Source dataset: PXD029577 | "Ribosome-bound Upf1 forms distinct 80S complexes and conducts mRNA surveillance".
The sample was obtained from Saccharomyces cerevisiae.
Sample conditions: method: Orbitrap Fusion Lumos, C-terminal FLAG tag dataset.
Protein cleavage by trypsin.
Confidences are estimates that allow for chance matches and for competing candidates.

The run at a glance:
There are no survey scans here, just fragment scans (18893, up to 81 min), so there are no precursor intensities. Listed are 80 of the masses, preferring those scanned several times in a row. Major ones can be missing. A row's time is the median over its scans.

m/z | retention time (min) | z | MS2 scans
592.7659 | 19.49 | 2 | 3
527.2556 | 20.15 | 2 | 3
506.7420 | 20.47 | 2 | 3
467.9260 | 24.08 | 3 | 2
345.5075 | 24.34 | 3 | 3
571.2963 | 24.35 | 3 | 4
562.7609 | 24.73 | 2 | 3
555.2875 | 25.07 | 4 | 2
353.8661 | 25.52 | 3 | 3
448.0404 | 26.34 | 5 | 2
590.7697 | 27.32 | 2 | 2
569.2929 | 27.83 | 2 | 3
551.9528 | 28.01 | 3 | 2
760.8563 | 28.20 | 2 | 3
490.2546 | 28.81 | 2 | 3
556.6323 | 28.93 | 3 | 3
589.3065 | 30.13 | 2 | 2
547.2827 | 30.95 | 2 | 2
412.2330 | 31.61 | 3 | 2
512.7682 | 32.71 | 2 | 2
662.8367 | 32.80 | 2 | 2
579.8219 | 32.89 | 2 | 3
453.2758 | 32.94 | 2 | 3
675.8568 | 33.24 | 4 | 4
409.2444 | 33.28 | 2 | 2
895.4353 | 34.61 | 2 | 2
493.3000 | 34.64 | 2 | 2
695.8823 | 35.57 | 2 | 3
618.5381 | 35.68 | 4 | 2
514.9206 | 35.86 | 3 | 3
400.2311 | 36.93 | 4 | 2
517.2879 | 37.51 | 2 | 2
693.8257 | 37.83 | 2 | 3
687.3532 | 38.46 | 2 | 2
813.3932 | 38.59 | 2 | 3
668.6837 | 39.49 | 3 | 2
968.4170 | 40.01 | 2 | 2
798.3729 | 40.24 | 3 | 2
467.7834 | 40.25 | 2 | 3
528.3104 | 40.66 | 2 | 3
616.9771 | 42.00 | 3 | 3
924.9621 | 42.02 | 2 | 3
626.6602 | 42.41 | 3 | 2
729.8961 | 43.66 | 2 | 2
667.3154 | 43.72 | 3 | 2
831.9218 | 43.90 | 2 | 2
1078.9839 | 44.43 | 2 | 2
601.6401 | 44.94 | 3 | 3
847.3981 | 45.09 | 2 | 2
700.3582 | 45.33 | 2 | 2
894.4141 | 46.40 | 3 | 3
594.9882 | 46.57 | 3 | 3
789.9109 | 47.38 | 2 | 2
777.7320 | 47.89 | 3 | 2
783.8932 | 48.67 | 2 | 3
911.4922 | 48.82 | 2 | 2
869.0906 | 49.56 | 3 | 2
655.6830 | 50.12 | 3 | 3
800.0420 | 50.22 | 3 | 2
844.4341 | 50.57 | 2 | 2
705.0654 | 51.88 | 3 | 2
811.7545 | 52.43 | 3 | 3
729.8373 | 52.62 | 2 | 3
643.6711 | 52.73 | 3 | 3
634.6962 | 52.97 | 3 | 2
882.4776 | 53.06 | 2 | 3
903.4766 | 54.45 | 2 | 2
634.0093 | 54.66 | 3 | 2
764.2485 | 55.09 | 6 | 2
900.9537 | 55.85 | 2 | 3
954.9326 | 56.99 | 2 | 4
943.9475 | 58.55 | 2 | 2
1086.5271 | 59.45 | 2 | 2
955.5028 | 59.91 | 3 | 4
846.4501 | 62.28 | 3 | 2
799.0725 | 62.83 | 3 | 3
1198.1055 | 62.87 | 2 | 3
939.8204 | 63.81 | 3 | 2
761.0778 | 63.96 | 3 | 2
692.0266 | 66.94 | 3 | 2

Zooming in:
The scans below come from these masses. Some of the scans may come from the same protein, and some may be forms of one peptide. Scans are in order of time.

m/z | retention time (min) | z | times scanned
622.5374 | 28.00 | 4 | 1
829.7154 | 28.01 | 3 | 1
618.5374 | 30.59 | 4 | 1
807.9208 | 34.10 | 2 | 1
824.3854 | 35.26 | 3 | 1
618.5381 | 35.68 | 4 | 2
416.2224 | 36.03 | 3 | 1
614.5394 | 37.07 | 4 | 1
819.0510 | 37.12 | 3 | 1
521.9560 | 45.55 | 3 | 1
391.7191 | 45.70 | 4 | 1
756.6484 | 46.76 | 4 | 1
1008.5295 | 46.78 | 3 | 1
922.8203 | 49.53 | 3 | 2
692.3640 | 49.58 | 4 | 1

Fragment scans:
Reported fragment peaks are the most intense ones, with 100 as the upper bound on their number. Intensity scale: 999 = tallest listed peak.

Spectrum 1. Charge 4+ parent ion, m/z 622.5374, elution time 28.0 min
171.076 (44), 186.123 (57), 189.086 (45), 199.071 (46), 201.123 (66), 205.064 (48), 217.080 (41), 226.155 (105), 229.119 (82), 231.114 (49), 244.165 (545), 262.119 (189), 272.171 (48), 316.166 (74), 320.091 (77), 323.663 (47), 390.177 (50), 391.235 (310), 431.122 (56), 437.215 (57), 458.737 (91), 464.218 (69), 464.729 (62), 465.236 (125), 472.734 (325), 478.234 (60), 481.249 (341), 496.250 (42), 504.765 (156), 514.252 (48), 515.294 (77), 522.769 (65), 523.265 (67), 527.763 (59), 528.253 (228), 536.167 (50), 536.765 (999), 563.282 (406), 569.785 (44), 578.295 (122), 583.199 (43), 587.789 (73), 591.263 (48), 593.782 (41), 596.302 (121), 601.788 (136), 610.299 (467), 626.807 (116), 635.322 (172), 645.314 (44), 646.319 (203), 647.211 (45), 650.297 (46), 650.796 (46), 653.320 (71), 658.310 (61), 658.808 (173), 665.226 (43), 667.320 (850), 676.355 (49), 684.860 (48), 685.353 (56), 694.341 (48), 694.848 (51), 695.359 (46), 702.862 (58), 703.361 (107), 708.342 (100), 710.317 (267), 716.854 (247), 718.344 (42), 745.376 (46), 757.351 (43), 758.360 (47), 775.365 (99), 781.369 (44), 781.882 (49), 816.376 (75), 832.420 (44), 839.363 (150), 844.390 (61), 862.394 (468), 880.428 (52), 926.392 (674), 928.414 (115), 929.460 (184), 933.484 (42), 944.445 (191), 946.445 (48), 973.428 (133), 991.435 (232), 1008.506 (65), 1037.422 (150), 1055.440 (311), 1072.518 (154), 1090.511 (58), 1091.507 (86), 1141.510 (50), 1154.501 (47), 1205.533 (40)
Peak labels: int(ES-CO) = 189.086; int(ES-H2O) = 199.071; int(VE-CO) = 201.123; int(M[+15.9949]G) = 205.064; int(ES) = 217.080; y2-H2O = 226.155; int(VE) = 229.119; y2 = 244.165; int(FN) = 262.119; int(M[+15.9949]GD) = 320.091; int(QFN) = 390.177; y3 = 391.235; b7++ = 437.215; b8-NH3++ = 464.218; b8++ = 472.734; b12+++ = 478.234; b4 = 515.294; b9-H2O++ = 527.763; b9-NH3++ = 528.253; b9++ = 536.765; y5 = 563.282; b10-NH3++ = 601.788; b10++ = 610.299; y6-CH4SO = 646.319; b11-H2O++ = 658.310; b11-NH3++ = 658.808; b11++ = 667.320; b12-NH3++ = 708.342; y6 = 710.317; b12++ = 716.854; y7-CH4SO = 775.365; b13++ = 781.369; b14-NH3++ = 816.376; y7 = 839.363; y8-CH4SO = 862.394; y8 = 926.392; b17++ = 991.435; y9-H2O = 1037.422; y9 = 1055.440; b9 = 1072.518; y10-CH4SO = 1090.511; y10 = 1154.501
Ranking:
1) KTERPM[+15.9949]NAQFNVESEM[+15.9949]GDFPK, firm, 99%

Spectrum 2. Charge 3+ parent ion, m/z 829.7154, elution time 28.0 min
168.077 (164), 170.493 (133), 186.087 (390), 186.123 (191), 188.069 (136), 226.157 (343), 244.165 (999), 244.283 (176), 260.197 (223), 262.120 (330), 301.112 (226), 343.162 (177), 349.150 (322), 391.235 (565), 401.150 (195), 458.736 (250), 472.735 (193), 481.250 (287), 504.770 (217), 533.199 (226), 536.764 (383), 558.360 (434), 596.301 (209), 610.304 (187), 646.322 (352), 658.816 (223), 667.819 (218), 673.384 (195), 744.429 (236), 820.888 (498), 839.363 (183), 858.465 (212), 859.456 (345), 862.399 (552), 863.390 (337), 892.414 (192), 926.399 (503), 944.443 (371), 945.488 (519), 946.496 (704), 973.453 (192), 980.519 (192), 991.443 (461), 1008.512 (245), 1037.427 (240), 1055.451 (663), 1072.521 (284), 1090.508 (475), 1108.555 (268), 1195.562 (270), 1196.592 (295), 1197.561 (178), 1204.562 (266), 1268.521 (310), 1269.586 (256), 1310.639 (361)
The same neutral mass as scan 1, in a different charge state and at about the same time. Recurring here: that scan's b9, b9++, b10++, b17++, y2, y3, y7 and y8.
Peak labels: y2-H2O = 226.157; y2 = 244.165; int(NVE) = 343.162; y3 = 391.235; b8++ = 472.735; b9++ = 536.764; b10++ = 610.304; y6-CH4SO = 646.322; y7 = 839.363; y8-CH4SO = 862.399; y8 = 926.399; b17++ = 991.443; y9-H2O = 1037.427; b9 = 1072.521; y10-CH4SO = 1090.508
Ranking:
1) KTERPM[+15.9949]NAQFNVESEM[+15.9949]GDFPK, good, 90%

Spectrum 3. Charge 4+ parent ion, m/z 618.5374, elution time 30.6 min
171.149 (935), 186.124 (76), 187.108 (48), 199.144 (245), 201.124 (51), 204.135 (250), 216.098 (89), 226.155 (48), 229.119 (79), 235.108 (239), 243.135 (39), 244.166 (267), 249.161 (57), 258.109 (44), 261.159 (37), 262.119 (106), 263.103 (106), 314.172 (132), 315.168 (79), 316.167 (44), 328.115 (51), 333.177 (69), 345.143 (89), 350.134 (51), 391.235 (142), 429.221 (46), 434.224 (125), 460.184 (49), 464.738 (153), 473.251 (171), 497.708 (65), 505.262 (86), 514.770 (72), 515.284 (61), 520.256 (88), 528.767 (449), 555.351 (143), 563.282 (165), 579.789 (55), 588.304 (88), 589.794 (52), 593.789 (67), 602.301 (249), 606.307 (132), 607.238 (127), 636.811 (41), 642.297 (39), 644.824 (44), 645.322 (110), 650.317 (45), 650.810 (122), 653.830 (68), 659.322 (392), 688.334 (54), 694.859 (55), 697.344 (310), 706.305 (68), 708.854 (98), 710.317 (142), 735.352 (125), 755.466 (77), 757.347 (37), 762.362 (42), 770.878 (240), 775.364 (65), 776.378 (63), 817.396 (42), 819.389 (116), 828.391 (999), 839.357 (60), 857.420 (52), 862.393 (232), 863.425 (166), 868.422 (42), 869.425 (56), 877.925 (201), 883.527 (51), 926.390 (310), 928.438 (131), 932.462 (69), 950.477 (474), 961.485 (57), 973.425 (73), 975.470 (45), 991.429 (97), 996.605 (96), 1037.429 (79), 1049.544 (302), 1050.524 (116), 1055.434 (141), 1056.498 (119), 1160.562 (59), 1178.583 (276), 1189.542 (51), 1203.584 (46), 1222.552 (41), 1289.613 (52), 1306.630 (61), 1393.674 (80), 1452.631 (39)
Relative to scan 1, this peptide measures about 16.00 Da lighter. The peaks in common include that scan's y2, y3, y5, y6, y7, y8 and y9. Shifted by that mass, divided by the ion's charge: that scan's b7++ to 429.221, b8++ to 464.738, b9++ to 528.767, b10++ to 602.301, b11++ to 659.322.
Peak labels: y2-H2O = 226.155; y2 = 244.166; y3 = 391.235; b7++ = 429.221; b8++ = 464.738; b9-NH3++ = 520.256; b9++ = 528.767; y5 = 563.282; b10-NH3++ = 593.789; b10++ = 602.301; b11-H2O++ = 650.317; b11-NH3++ = 650.810; b11++ = 659.322; b12++ = 708.854; y6 = 710.317; y7-CH4SO = 775.364; y7 = 839.357; b7 = 857.420; y8-CH4SO = 862.393; y8 = 926.390; y9-CH4SO = 991.429; y9-H2O = 1037.429; y9 = 1055.434; b10 = 1203.584
Ranking:
1) KTERPMNAQFNVESEM[+15.9949]GDFPK, firm, 99%

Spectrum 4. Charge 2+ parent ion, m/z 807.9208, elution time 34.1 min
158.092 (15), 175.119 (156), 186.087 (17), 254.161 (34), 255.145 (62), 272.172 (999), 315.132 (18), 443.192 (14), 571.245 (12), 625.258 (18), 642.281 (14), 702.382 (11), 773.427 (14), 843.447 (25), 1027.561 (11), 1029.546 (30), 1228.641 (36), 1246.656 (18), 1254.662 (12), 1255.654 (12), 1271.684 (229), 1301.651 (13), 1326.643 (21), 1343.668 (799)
Peak labels: a2 = 158.092; y1 = 175.119; b2 = 186.087; y2-H2O = 254.161; y2-NH3 = 255.145; y2 = 272.172; b3 = 315.132; b4 = 443.192; b5 = 571.245; b6-NH3 = 625.258; b6 = 642.281; y7-NH3 = 843.447; y9-NH3 = 1027.561; b11 = 1228.641; b12-NH3 = 1326.643; b12 = 1343.668
Ranking:
1) ANEQQAIGFLRDPR, firm, 99%

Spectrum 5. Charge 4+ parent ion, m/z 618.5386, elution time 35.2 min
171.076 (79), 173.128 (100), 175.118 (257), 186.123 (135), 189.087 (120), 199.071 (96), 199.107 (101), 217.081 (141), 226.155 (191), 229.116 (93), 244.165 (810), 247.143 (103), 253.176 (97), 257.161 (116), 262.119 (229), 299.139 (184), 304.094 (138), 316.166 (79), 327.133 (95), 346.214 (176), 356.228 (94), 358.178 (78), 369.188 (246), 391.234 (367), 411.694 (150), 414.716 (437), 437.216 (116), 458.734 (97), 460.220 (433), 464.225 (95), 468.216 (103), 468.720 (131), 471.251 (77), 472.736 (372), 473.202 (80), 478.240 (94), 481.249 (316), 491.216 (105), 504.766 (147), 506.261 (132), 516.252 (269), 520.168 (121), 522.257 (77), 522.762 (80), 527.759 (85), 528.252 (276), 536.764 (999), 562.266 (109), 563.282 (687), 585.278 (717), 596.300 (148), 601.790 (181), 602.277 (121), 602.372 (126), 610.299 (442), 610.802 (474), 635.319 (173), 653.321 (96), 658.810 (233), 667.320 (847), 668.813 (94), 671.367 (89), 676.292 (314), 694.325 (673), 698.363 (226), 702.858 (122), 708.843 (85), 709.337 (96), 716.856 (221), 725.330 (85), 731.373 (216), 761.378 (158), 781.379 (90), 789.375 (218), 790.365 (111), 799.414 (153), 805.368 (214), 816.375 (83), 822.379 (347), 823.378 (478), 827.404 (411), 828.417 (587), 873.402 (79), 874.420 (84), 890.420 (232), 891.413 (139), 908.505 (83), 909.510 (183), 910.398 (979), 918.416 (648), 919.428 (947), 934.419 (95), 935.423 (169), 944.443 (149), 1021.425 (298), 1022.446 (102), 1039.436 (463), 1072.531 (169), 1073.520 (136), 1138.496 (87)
Same precursor as scan 3, but 5 min later. A modification may sit on another residue here, which would move the fragments between the two sites. Recurring here: scan 3's y2, y3 and y5.
Peak labels: int(ES-CO) = 189.087; int(ES-H2O) = 199.071; int(ES) = 217.081; y2-H2O = 226.155; int(VE) = 229.116; y2 = 244.165; int(FN) = 262.119; int(MGD) = 304.094; b9+++ = 358.178; y3 = 391.234; b7++ = 437.216; b8-NH3++ = 464.225; b8++ = 472.736; b12+++ = 478.240; y4 = 506.261; b9-H2O++ = 527.759; b9-NH3++ = 528.252; b9++ = 536.764; y5 = 563.282; b10-NH3++ = 601.790; b10++ = 610.299; b10++ 13C = 610.802; b11-NH3++ = 658.810; b11++ = 667.320; y6 = 694.325; b12++ = 716.856; b13++ = 781.379; b14-NH3++ = 816.375; y7 = 823.378; y8 = 910.398; y9-H2O = 1021.425; y9 = 1039.436; b9 = 1072.531; y10 = 1138.496
Ranking:
1) KTERPM[+15.9949]NAQFNVESEMGDFPK, firm, 99%

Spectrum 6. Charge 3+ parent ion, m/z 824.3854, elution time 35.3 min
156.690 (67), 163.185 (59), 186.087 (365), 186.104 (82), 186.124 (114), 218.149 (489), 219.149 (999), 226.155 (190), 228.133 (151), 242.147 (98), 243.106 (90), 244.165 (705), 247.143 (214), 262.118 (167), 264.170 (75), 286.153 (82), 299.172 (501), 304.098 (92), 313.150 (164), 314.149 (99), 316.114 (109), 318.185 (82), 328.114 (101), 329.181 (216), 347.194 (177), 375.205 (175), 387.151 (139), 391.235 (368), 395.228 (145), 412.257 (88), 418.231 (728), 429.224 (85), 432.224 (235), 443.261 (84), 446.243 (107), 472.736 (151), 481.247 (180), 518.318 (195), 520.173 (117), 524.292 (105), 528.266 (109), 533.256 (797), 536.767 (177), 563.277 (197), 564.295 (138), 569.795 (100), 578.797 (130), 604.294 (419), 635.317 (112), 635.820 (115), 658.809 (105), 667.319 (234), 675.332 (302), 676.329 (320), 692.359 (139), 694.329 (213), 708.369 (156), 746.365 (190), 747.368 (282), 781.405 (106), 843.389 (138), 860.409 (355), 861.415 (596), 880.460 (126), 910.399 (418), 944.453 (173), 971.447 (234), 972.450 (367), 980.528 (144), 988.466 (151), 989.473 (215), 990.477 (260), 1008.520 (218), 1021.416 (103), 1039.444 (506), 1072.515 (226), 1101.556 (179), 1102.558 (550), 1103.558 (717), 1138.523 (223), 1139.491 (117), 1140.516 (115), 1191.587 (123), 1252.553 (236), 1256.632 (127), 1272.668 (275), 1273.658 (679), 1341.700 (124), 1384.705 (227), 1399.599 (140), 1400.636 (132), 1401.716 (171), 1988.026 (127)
The same neutral mass as scan 5, in a different charge state and at about the same time. The peaks in common include that scan's b9++, b11++, y2, y3, y5, y6, y8 and y9.
Peak labels: y2-H2O = 226.155; y2 = 244.165; y3 = 391.235; b8++ = 472.736; b9++ = 536.767; y5 = 563.277; b11-NH3++ = 658.809; b11++ = 667.319; y6 = 694.329; b8-CH4SO = 880.460; y8 = 910.399; b8 = 944.453; b9-CH4SO = 1008.520; y9-H2O = 1021.416; y9 = 1039.444; b9 = 1072.515; y10 = 1138.523; y11 = 1252.553; y12 = 1399.599
Ranking:
1) KTERPM[+15.9949]NAQFNVESEMGDFPK, firm, 99%

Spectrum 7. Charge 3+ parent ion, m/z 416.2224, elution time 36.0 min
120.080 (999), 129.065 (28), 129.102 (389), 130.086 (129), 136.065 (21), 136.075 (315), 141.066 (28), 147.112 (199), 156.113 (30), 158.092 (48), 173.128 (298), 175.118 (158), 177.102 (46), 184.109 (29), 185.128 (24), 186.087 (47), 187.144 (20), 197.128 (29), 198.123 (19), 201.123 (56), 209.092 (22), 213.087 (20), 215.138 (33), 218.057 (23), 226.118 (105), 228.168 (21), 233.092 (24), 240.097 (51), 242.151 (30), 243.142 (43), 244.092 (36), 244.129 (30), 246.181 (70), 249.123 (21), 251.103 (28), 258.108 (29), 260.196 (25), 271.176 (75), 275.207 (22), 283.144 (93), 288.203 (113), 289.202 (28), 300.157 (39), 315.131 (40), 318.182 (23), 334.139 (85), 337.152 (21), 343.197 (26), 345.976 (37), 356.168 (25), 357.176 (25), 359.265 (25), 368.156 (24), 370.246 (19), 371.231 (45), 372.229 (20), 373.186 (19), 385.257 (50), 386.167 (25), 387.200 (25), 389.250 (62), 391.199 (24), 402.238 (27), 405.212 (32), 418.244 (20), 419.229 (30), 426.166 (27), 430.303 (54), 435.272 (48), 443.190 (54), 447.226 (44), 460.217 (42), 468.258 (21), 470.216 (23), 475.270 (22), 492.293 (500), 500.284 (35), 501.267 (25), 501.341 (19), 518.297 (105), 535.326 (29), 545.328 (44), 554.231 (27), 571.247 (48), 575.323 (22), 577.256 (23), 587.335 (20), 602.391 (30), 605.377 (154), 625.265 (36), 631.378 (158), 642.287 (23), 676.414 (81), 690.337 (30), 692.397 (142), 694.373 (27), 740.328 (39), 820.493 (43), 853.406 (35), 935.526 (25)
Against scan 4, the neutral mass is about 368.18 Da lighter. Shared peaks include that scan's b2, b3, b4, b5, b6 and y1.
Peak labels: imm F = 120.080; a2 = 158.092; y1 = 175.118; b2 = 186.087; int(AIG) = 242.151; y2-NH3 = 271.176; y2 = 288.203; b3 = 315.131; int(IGF) = 318.182; int(EQQ-H2O) = 368.156; int(EQQ) = 386.167; y3-NH3 = 418.244; b4-NH3 = 426.166; y3 = 435.272; b4 = 443.190; y4-NH3 = 475.270; y4 = 492.293; b5 = 571.247; y5 = 605.377; b6 = 642.287; y6 = 676.414
Ranking:
1) ANEQQAIGFLR, firm, 99%

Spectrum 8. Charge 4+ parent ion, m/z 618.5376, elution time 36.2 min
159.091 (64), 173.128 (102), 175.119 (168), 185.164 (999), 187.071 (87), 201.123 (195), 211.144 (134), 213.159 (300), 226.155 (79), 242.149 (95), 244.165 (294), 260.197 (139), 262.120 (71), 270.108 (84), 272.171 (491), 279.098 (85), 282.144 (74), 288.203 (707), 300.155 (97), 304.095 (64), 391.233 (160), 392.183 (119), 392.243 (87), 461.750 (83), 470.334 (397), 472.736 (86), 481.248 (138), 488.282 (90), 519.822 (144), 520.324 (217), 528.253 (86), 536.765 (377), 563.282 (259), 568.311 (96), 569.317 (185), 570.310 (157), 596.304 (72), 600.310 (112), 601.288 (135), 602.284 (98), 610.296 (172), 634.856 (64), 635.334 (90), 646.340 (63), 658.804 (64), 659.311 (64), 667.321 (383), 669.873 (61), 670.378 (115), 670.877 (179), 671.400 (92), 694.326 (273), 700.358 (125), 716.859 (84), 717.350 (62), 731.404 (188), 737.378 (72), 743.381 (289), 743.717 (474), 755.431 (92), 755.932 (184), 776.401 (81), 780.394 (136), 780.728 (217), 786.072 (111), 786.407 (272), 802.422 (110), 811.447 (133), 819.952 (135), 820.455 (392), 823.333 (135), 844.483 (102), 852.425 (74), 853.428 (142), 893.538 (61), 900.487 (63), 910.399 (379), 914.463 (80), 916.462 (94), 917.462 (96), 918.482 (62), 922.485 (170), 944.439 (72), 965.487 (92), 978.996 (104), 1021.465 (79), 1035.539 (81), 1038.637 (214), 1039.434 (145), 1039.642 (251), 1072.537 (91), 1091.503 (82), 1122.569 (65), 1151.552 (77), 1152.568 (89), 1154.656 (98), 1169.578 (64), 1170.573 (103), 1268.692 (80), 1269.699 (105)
Same precursor as scan 3, but 6 min later. A modification may sit on another residue here, which would move the fragments between the two sites. Recurring here: scan 3's y2, y3 and y5.
Peak labels: y2-H2O = 226.155; y2 = 244.165; y5++ = 282.144; y3 = 391.233; b8++ = 472.736; b9-NH3++ = 528.253; b9++ = 536.765; y5 = 563.282; b10-H2O++ = 601.288; b10++ = 610.296; b11-NH3++ = 658.804; b11-NH3++ 13C = 659.311; b11++ = 667.321; y6 = 694.326; b12++ = 716.859; y8 = 910.399; y9 = 1039.434; b9 = 1072.537
Ranking:
1) KTERPM[+15.9949]NAQFNVESEMGDFPK, firm, 99%

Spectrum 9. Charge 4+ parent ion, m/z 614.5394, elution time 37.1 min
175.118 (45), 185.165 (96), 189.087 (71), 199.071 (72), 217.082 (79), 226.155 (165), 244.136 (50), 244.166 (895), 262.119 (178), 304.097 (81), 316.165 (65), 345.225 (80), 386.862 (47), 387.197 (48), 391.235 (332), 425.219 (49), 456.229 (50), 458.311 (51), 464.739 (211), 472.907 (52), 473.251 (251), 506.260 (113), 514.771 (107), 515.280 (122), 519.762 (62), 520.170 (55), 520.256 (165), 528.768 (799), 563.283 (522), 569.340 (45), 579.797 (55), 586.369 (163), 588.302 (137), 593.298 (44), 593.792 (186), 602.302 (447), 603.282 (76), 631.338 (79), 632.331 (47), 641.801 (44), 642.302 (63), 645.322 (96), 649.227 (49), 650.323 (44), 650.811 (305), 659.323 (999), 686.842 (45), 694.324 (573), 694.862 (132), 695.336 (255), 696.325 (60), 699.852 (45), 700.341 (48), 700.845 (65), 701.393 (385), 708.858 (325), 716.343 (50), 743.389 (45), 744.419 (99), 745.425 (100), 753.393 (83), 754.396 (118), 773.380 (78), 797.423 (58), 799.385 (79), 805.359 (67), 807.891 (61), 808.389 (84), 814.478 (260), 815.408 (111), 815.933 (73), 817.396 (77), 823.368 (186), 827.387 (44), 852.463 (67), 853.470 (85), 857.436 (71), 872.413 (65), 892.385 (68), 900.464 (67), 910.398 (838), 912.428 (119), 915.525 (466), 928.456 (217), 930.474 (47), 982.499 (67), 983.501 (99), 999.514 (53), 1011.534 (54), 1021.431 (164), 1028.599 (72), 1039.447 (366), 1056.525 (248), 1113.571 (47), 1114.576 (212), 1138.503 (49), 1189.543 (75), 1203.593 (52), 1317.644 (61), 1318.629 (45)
Relative to scan 3, this peptide measures about 15.99 Da lighter. Shared peaks include scan 3's b9++, b10, b10++, b11++, b12++, y2, y3 and y5. Shifted by that mass: scan 3's y6 to 694.324, y7 to 823.368, y8 to 910.398, y9 to 1039.447.
Peak labels: int(ES-CO) = 189.087; int(ES-H2O) = 199.071; int(ES) = 217.082; y2-H2O = 226.155; y2 = 244.166; int(FN) = 262.119; int(MGD) = 304.097; int(TER) = 387.197; y3 = 391.235; b8-NH3++ = 456.229; b8++ = 464.739; b12+++ = 472.907; y4 = 506.260; b9-H2O++ = 519.762; b9-NH3++ = 520.256; b9++ = 528.768; y5 = 563.283; b10-H2O++ = 593.298; b10-NH3++ = 593.792; b10++ = 602.302; b11-H2O++ = 650.323; b11-NH3++ = 650.811; b11++ = 659.323; y6 = 694.324; b12-H2O++ = 699.852; b12-NH3++ = 700.341; b12-NH3++ 13C = 700.845; b12++ = 708.858; b6 = 743.389; b13++ = 773.380; y7-H2O = 805.359; b14-H2O++ = 807.891; b14-NH3++ = 808.389; y7 = 823.368; b7 = 857.436; b15-H2O++ = 872.413; y8-H2O = 892.385; y8 = 910.398; y9-H2O = 1021.431; y9 = 1039.447; b9 = 1056.525; y10 = 1138.503; b10 = 1203.593; b11 = 1317.644
Ranking:
1) KTERPMNAQFNVESEMGDFPK, firm, 99%

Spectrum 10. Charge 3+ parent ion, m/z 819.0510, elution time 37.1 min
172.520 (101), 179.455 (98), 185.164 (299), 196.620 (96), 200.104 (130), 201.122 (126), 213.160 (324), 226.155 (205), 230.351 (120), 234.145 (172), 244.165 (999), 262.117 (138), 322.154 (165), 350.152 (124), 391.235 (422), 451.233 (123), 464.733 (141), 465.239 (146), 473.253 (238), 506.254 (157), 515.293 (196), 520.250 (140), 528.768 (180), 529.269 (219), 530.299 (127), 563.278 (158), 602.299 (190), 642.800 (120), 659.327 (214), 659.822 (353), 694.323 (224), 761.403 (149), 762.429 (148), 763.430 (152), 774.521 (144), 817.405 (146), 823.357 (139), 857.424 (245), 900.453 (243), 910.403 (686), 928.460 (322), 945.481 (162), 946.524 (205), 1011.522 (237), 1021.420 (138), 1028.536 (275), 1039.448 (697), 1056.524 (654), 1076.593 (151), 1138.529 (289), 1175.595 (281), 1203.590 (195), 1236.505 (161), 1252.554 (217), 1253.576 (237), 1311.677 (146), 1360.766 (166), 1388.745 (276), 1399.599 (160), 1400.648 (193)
The same neutral mass as scan 9, in a different charge state and at about the same time. The peaks in common include scan 9's y3, y4, y5, y6, y7, y8, y9 and y10.
Peak labels: int(AQ) = 200.104; y2-H2O = 226.155; y2 = 244.165; int(FN) = 262.117; y3 = 391.235; b8++ = 464.733; b8++ 13C = 465.239; y4 = 506.254; b4 = 515.293; b9-NH3++ = 520.250; b9++ = 528.768; b9++ 13C = 529.269; y5 = 563.278; b10++ = 602.299; b11++ = 659.327; y6 = 694.323; y7 = 823.357; b7 = 857.424; y8 = 910.403; b8 = 928.460; y9-H2O = 1021.420; a9 = 1028.536; y9 = 1039.448; b9 = 1056.524; y10 = 1138.529; a10 = 1175.595; b10 = 1203.590; y11 = 1252.554; y12 = 1399.599
Ranking:
1) KTERPMNAQFNVESEMGDFPK, firm, 99%

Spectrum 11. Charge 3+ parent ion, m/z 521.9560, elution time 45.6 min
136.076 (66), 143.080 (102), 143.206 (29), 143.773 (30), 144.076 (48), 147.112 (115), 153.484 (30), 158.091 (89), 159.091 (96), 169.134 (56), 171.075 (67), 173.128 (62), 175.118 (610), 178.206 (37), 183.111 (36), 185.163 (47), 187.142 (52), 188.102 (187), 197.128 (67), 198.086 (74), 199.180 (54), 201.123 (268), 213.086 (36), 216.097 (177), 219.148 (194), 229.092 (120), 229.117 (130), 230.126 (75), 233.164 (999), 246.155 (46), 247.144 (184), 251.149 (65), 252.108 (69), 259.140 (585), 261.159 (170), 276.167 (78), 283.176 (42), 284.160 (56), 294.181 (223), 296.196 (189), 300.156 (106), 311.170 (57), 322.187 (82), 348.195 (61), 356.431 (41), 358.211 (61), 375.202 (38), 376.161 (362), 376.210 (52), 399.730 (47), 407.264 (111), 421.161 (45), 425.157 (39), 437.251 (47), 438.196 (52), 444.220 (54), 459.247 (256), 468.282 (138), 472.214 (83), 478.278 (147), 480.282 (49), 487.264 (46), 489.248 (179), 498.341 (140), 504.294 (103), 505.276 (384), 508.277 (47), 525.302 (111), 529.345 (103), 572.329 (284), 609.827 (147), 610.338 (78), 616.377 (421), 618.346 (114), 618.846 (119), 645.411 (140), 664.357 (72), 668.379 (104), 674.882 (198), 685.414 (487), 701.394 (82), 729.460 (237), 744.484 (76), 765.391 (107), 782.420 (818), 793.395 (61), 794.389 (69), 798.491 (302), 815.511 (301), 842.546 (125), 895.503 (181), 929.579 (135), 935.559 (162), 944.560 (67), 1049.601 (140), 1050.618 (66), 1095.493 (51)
Peak labels: y1-NH3 = 158.091; imm W = 159.091; y1 = 175.118; a2 = 188.102; b2-H2O = 198.086; b2 = 216.097; y3++ = 230.126; b3-H2O = 311.170; y2 = 322.187; y3 = 459.247; y7++ = 468.282; int(NHLL) = 478.278; y8++ = 525.302; y4 = 572.329; y9-NH3++ = 609.827; y9++ = 618.346; y9++ 13C = 618.846; y5-NH3 = 668.379; y10++ = 674.882; y5 = 685.414; y6 = 798.491; y7 = 935.559; y8 = 1049.601
Ranking:
1) NTLWNHLLIHFR, firm, 99%
Likely co-fragmented peptide: LSLISGIIAR, charge 2, m/z 521.84; its peaks: b2 = 201.123; y2 = 246.155; y5 = 529.345; y6 = 616.377; y7 = 729.460; y8 = 842.546; y9 = 929.579

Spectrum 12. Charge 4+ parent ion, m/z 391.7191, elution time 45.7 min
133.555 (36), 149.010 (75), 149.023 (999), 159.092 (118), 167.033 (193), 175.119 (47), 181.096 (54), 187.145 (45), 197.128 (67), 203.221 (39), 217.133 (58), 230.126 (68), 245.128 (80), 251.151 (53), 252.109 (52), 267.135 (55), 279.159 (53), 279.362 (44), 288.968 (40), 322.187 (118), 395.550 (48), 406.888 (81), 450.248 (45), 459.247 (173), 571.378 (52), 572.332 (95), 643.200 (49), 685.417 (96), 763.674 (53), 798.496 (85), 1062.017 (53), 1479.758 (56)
Same neutral mass as scan 11, at another charge and at about the same time. Recurring here: that scan's y1, y2, y3, y3++, y4, y5 and y6.
Peak labels: imm W = 159.092; y1 = 175.119; y3++ = 230.126; y2 = 322.187; y3 = 459.247; y4 = 572.332; y5 = 685.417; y6 = 798.496
Ranking:
1) NTLWNHLLIHFR, firm, 99%

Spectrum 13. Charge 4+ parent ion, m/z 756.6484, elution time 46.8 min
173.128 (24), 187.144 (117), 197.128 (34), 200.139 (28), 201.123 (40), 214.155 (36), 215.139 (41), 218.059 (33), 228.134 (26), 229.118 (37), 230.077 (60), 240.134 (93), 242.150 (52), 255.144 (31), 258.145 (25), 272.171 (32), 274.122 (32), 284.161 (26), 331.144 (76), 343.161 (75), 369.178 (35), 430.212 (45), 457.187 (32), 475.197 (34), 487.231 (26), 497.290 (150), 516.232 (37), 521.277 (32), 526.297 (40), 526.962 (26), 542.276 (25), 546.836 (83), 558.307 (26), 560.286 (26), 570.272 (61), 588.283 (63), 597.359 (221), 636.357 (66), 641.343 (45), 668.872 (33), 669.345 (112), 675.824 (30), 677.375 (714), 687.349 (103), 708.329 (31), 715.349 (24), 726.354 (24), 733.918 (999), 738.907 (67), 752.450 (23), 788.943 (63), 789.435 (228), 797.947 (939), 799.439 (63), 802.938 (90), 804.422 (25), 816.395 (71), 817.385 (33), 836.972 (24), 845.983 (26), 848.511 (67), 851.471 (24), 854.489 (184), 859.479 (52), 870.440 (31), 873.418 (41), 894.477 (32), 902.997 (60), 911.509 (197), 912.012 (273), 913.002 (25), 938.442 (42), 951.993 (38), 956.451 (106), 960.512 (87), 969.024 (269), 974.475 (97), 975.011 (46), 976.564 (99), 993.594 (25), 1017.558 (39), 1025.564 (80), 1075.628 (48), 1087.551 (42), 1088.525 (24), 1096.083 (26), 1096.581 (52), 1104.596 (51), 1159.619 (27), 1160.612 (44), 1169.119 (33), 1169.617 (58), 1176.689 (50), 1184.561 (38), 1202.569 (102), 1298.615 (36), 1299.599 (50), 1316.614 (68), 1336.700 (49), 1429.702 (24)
Peak labels: int(TV-CO) = 173.128; int(TL-CO) = 187.144; int(TL-H2O) = 197.128; int(NL-CO) = 200.139; int(TV) = 201.123; int(LQ-CO) = 214.155; int(TL) = 215.139; int(GC[+57.0215]) = 218.059; int(NL) = 228.134; int(VE) = 229.118; int(DN) = 230.077; b2-H2O = 240.134; int(LQ) = 242.150; y2-NH3 = 255.144; b2 = 258.145; y2 = 272.171; int(C[+57.0215]L) = 274.122; int(GC[+57.0215]L) = 331.144; int(LDN) = 343.161; int(GC[+57.0215]LV) = 430.212; b4-H2O = 457.187; b4 = 475.197; y9++ = 546.836; a5 = 560.286; b5-H2O = 570.272; b5 = 588.283; y10++ = 597.359; y5-NH3 = 636.357; b6-H2O = 669.345; y11++ = 677.375; b6 = 687.349; b13++ = 715.349; y12++ = 733.918; y6 = 752.450; y13-H2O++ = 788.943; y13-NH3++ = 789.435; y13++ = 797.947; b7 = 816.395; y14-NH3++ = 845.983; y7-NH3 = 848.511; y14++ = 854.489; b8 = 873.418; y15-NH3++ = 902.997; y15++ = 911.509; y15++ 13C = 912.012; b9-H2O = 956.451; y16-NH3++ = 960.512; y16++ = 969.024; y8-NH3 = 976.564; y8 = 993.594; y17++ = 1025.564; y9-NH3 = 1075.628; b10 = 1087.551; y19-NH3++ = 1096.083; y19-NH3++ 13C = 1096.581; y19++ = 1104.596; y20-NH3++ = 1160.612; y20++ = 1169.119; y20++ 13C = 1169.617; y10-NH3 = 1176.689; b11-H2O = 1184.561; b11 = 1202.569; b12-H2O = 1298.615; b12-NH3 = 1299.599; b12 = 1316.614; b13 = 1429.702
Ranking:
1) EKGC[+57.0215]LVEGTLDNLQLC[+57.0215]TVQLVRPQPR, firm, 99%

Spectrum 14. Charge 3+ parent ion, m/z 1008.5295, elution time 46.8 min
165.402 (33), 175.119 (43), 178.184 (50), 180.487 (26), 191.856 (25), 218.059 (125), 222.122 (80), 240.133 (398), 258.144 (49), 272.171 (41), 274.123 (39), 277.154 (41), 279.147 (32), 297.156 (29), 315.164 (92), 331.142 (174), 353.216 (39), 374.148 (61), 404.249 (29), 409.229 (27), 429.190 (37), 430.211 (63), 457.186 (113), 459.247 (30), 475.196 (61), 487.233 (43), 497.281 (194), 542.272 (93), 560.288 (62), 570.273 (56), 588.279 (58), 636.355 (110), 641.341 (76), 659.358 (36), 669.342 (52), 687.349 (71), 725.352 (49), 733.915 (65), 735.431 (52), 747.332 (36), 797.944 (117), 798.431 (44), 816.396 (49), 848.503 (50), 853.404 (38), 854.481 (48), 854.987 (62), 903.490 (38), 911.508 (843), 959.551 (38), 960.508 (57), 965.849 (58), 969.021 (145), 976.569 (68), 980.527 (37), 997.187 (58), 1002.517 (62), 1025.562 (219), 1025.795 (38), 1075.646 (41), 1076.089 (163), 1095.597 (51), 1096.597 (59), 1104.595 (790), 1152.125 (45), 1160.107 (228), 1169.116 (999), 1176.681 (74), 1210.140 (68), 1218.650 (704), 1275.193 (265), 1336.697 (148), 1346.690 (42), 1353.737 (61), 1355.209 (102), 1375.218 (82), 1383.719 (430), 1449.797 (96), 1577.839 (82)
The same neutral mass as scan 13, at another charge and at about the same time. Shared peaks include scan 13's y12++, y13++, y14++, y15++, y16++, y17++, y19++ and y20++.
Peak labels: y1 = 175.119; int(GC[+57.0215]) = 218.059; b2-H2O = 240.133; b2 = 258.144; y2 = 272.171; int(C[+57.0215]L) = 274.123; b3-H2O = 297.156; b3 = 315.164; int(GC[+57.0215]L) = 331.142; int(GC[+57.0215]LV) = 430.211; b4-H2O = 457.186; b4 = 475.196; y4 = 497.281; a5 = 560.288; b5-H2O = 570.273; b5 = 588.279; y5-NH3 = 636.355; b6-H2O = 669.342; b6 = 687.349; y12++ = 733.915; y6-NH3 = 735.431; y13++ = 797.944; b7 = 816.396; y7-NH3 = 848.503; y14++ = 854.481; y14++ 13C = 854.987; y15++ = 911.508; y16-NH3++ = 960.508; y16++ = 969.021; y8-NH3 = 976.569; precursor-H2O+++ = 1002.517; y17++ = 1025.562; y18++ = 1076.089; y19-H2O++ = 1095.597; y19++ = 1104.595; y20-H2O++ = 1160.107; y20++ = 1169.116; y10-NH3 = 1176.681; y21-NH3++ = 1210.140; y21++ = 1218.650; y22++ = 1275.193; y23-NH3++ = 1346.690; y11 = 1353.737; y23++ = 1355.209; y24-NH3++ = 1375.218; y24++ = 1383.719; y12-NH3 = 1449.797
Ranking:
1) EKGC[+57.0215]LVEGTLDNLQLC[+57.0215]TVQLVRPQPR, firm, 99%

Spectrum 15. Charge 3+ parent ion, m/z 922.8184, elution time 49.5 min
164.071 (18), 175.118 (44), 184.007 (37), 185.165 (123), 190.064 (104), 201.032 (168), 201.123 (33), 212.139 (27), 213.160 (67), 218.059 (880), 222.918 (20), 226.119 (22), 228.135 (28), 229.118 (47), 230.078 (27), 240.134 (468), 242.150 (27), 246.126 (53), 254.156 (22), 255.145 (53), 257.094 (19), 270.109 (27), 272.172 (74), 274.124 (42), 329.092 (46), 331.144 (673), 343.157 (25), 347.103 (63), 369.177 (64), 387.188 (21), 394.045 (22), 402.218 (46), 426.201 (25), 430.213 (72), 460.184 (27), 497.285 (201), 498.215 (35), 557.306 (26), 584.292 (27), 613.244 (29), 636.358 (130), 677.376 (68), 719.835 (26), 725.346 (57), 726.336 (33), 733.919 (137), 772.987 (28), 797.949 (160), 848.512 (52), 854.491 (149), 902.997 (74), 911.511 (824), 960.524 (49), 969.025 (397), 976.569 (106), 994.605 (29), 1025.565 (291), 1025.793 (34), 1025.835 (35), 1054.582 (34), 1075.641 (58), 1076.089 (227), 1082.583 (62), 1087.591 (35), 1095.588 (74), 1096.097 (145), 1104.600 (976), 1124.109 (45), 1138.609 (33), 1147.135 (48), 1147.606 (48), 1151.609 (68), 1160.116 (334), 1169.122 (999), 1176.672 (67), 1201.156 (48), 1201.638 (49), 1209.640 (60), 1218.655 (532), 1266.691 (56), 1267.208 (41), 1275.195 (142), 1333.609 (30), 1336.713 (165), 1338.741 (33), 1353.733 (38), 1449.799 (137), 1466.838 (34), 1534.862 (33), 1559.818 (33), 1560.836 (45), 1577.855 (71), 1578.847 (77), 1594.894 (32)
Relative to scan 13, this peptide measures about 257.13 Da lighter. Recurring here: scan 13's y12++, y13++, y14++, y15++, y16++, y17++, y19++ and y20++. Moved by the same mass: scan 13's b4 to 218.059 (b2 here), b5 to 331.144 (b3 here), b6 to 430.213 (b4 here).
Peak labels: y1 = 175.118; int(LV-CO) = 185.165; a2 = 190.064; int(TV) = 201.123; int(LV) = 213.160; b2 = 218.059; int(PQ) = 226.119; int(NL) = 228.135; int(VE) = 229.118; int(DN) = 230.078; int(LQ) = 242.150; int(C[+57.0215]L-CO) = 246.126; y2-NH3 = 255.145; y2 = 272.172; int(C[+57.0215]L) = 274.124; b3 = 331.144; int(VEGT) = 387.188; a4 = 402.218; b4 = 430.213; y4 = 497.285; y5-NH3 = 636.358; y11++ = 677.376; y12++ = 733.919; y13++ = 797.949; y7-NH3 = 848.512; y14++ = 854.491; y15-NH3++ = 902.997; y15++ = 911.511; y16++ = 969.025; y8-NH3 = 976.569; y17++ = 1025.565; y9-NH3 = 1075.641; y18++ = 1076.089; y19-H2O++ = 1095.588; y19-NH3++ = 1096.097; y19++ = 1104.600; y20-H2O++ = 1160.116; y20++ = 1169.122; y21-H2O++ = 1209.640; y21++ = 1218.655; y22-NH3++ = 1266.691; y22++ = 1275.195; y11-NH3 = 1336.713; y11 = 1353.733; y12-NH3 = 1449.799; y12 = 1466.838; y13-NH3 = 1577.855; y13-NH3 13C = 1578.847; y13 = 1594.894
Ranking:
1) GC[+57.0215]LVEGTLDNLQLC[+57.0215]TVQLVRPQPR, firm, 99%

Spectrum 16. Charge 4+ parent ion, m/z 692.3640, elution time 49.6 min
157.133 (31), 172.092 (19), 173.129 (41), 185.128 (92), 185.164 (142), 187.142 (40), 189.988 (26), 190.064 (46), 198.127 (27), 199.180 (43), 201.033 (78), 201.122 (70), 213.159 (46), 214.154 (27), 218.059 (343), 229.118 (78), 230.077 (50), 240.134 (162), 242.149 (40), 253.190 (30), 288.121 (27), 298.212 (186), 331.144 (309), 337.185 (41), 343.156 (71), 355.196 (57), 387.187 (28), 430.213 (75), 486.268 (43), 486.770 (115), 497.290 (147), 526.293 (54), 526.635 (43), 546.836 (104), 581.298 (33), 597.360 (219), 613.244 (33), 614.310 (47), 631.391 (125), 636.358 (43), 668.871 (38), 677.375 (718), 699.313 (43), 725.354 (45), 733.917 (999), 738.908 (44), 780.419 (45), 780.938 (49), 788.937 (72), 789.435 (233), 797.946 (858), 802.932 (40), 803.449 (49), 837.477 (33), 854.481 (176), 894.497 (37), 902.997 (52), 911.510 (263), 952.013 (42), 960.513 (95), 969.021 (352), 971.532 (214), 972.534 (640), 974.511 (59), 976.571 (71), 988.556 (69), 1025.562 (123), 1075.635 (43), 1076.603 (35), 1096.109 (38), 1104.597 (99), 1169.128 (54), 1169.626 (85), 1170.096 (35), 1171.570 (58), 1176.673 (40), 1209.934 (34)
The same neutral mass as scan 15, at another charge and at about the same time. Recurring here: that scan's y12++, y13++, y14++, y15++, y16++, y17++, y19++ and y20++.
Peak labels: int(TV-CO) = 173.129; int(LV-CO) = 185.164; a2 = 190.064; int(TV) = 201.122; int(LV) = 213.159; int(LQ-CO) = 214.154; b2 = 218.059; int(VE) = 229.118; int(DN) = 230.077; int(LQ) = 242.149; int(EGT) = 288.121; b3 = 331.144; int(VEGT) = 387.187; b4 = 430.213; y9++ = 546.836; y10++ = 597.360; y5-NH3 = 636.358; y11++ = 677.375; b7-H2O = 699.313; y12++ = 733.917; y13-H2O++ = 788.937; y13-NH3++ = 789.435; y13++ = 797.946; y14++ = 854.481; y15-NH3++ = 902.997; y15++ = 911.510; y16-NH3++ = 960.513; y16++ = 969.021; y8-NH3 = 976.571; y17++ = 1025.562; y9-NH3 = 1075.635; y19++ = 1104.597; y20++ = 1169.128; y20++ 13C = 1169.626; y10-NH3 = 1176.673
Ranking:
1) GC[+57.0215]LVEGTLDNLQLC[+57.0215]TVQLVRPQPR, firm, 99%

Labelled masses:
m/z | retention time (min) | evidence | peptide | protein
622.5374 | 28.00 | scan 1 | KTERPM[+15.9949]NAQFNVESEM[+15.9949]GDFPK | NAM7
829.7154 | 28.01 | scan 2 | KTERPM[+15.9949]NAQFNVESEM[+15.9949]GDFPK | NAM7
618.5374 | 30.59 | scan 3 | KTERPMNAQFNVESEM[+15.9949]GDFPK | NAM7
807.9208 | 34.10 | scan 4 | ANEQQAIGFLRDPR | NAM7
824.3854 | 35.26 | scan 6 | KTERPM[+15.9949]NAQFNVESEMGDFPK | NAM7
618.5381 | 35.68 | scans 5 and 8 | KTERPM[+15.9949]NAQFNVESEMGDFPK | NAM7
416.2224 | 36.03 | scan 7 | ANEQQAIGFLR | NAM7
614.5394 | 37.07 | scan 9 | KTERPMNAQFNVESEMGDFPK | NAM7
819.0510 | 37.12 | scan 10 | KTERPMNAQFNVESEMGDFPK | NAM7
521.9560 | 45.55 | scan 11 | NTLWNHLLIHFR | NAM7
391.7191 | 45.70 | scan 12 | NTLWNHLLIHFR | NAM7
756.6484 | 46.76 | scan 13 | EKGC[+57.0215]LVEGTLDNLQLC[+57.0215]TVQLVRPQPR | NAM7
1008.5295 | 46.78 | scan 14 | EKGC[+57.0215]LVEGTLDNLQLC[+57.0215]TVQLVRPQPR | NAM7
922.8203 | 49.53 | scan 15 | GC[+57.0215]LVEGTLDNLQLC[+57.0215]TVQLVRPQPR | NAM7
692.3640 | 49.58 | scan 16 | GC[+57.0215]LVEGTLDNLQLC[+57.0215]TVQLVRPQPR | NAM7

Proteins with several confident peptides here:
- Scans 1, 2, 3, 4, 5, 6, 7, 8, 9, 10, 11, 12, 13, 14, 15 and 16: 6 peptides of ATP-dependent helicase NAM7 (NAM7, P30771). These scans cover residues 780-793 and 818-876 of its 971 residues.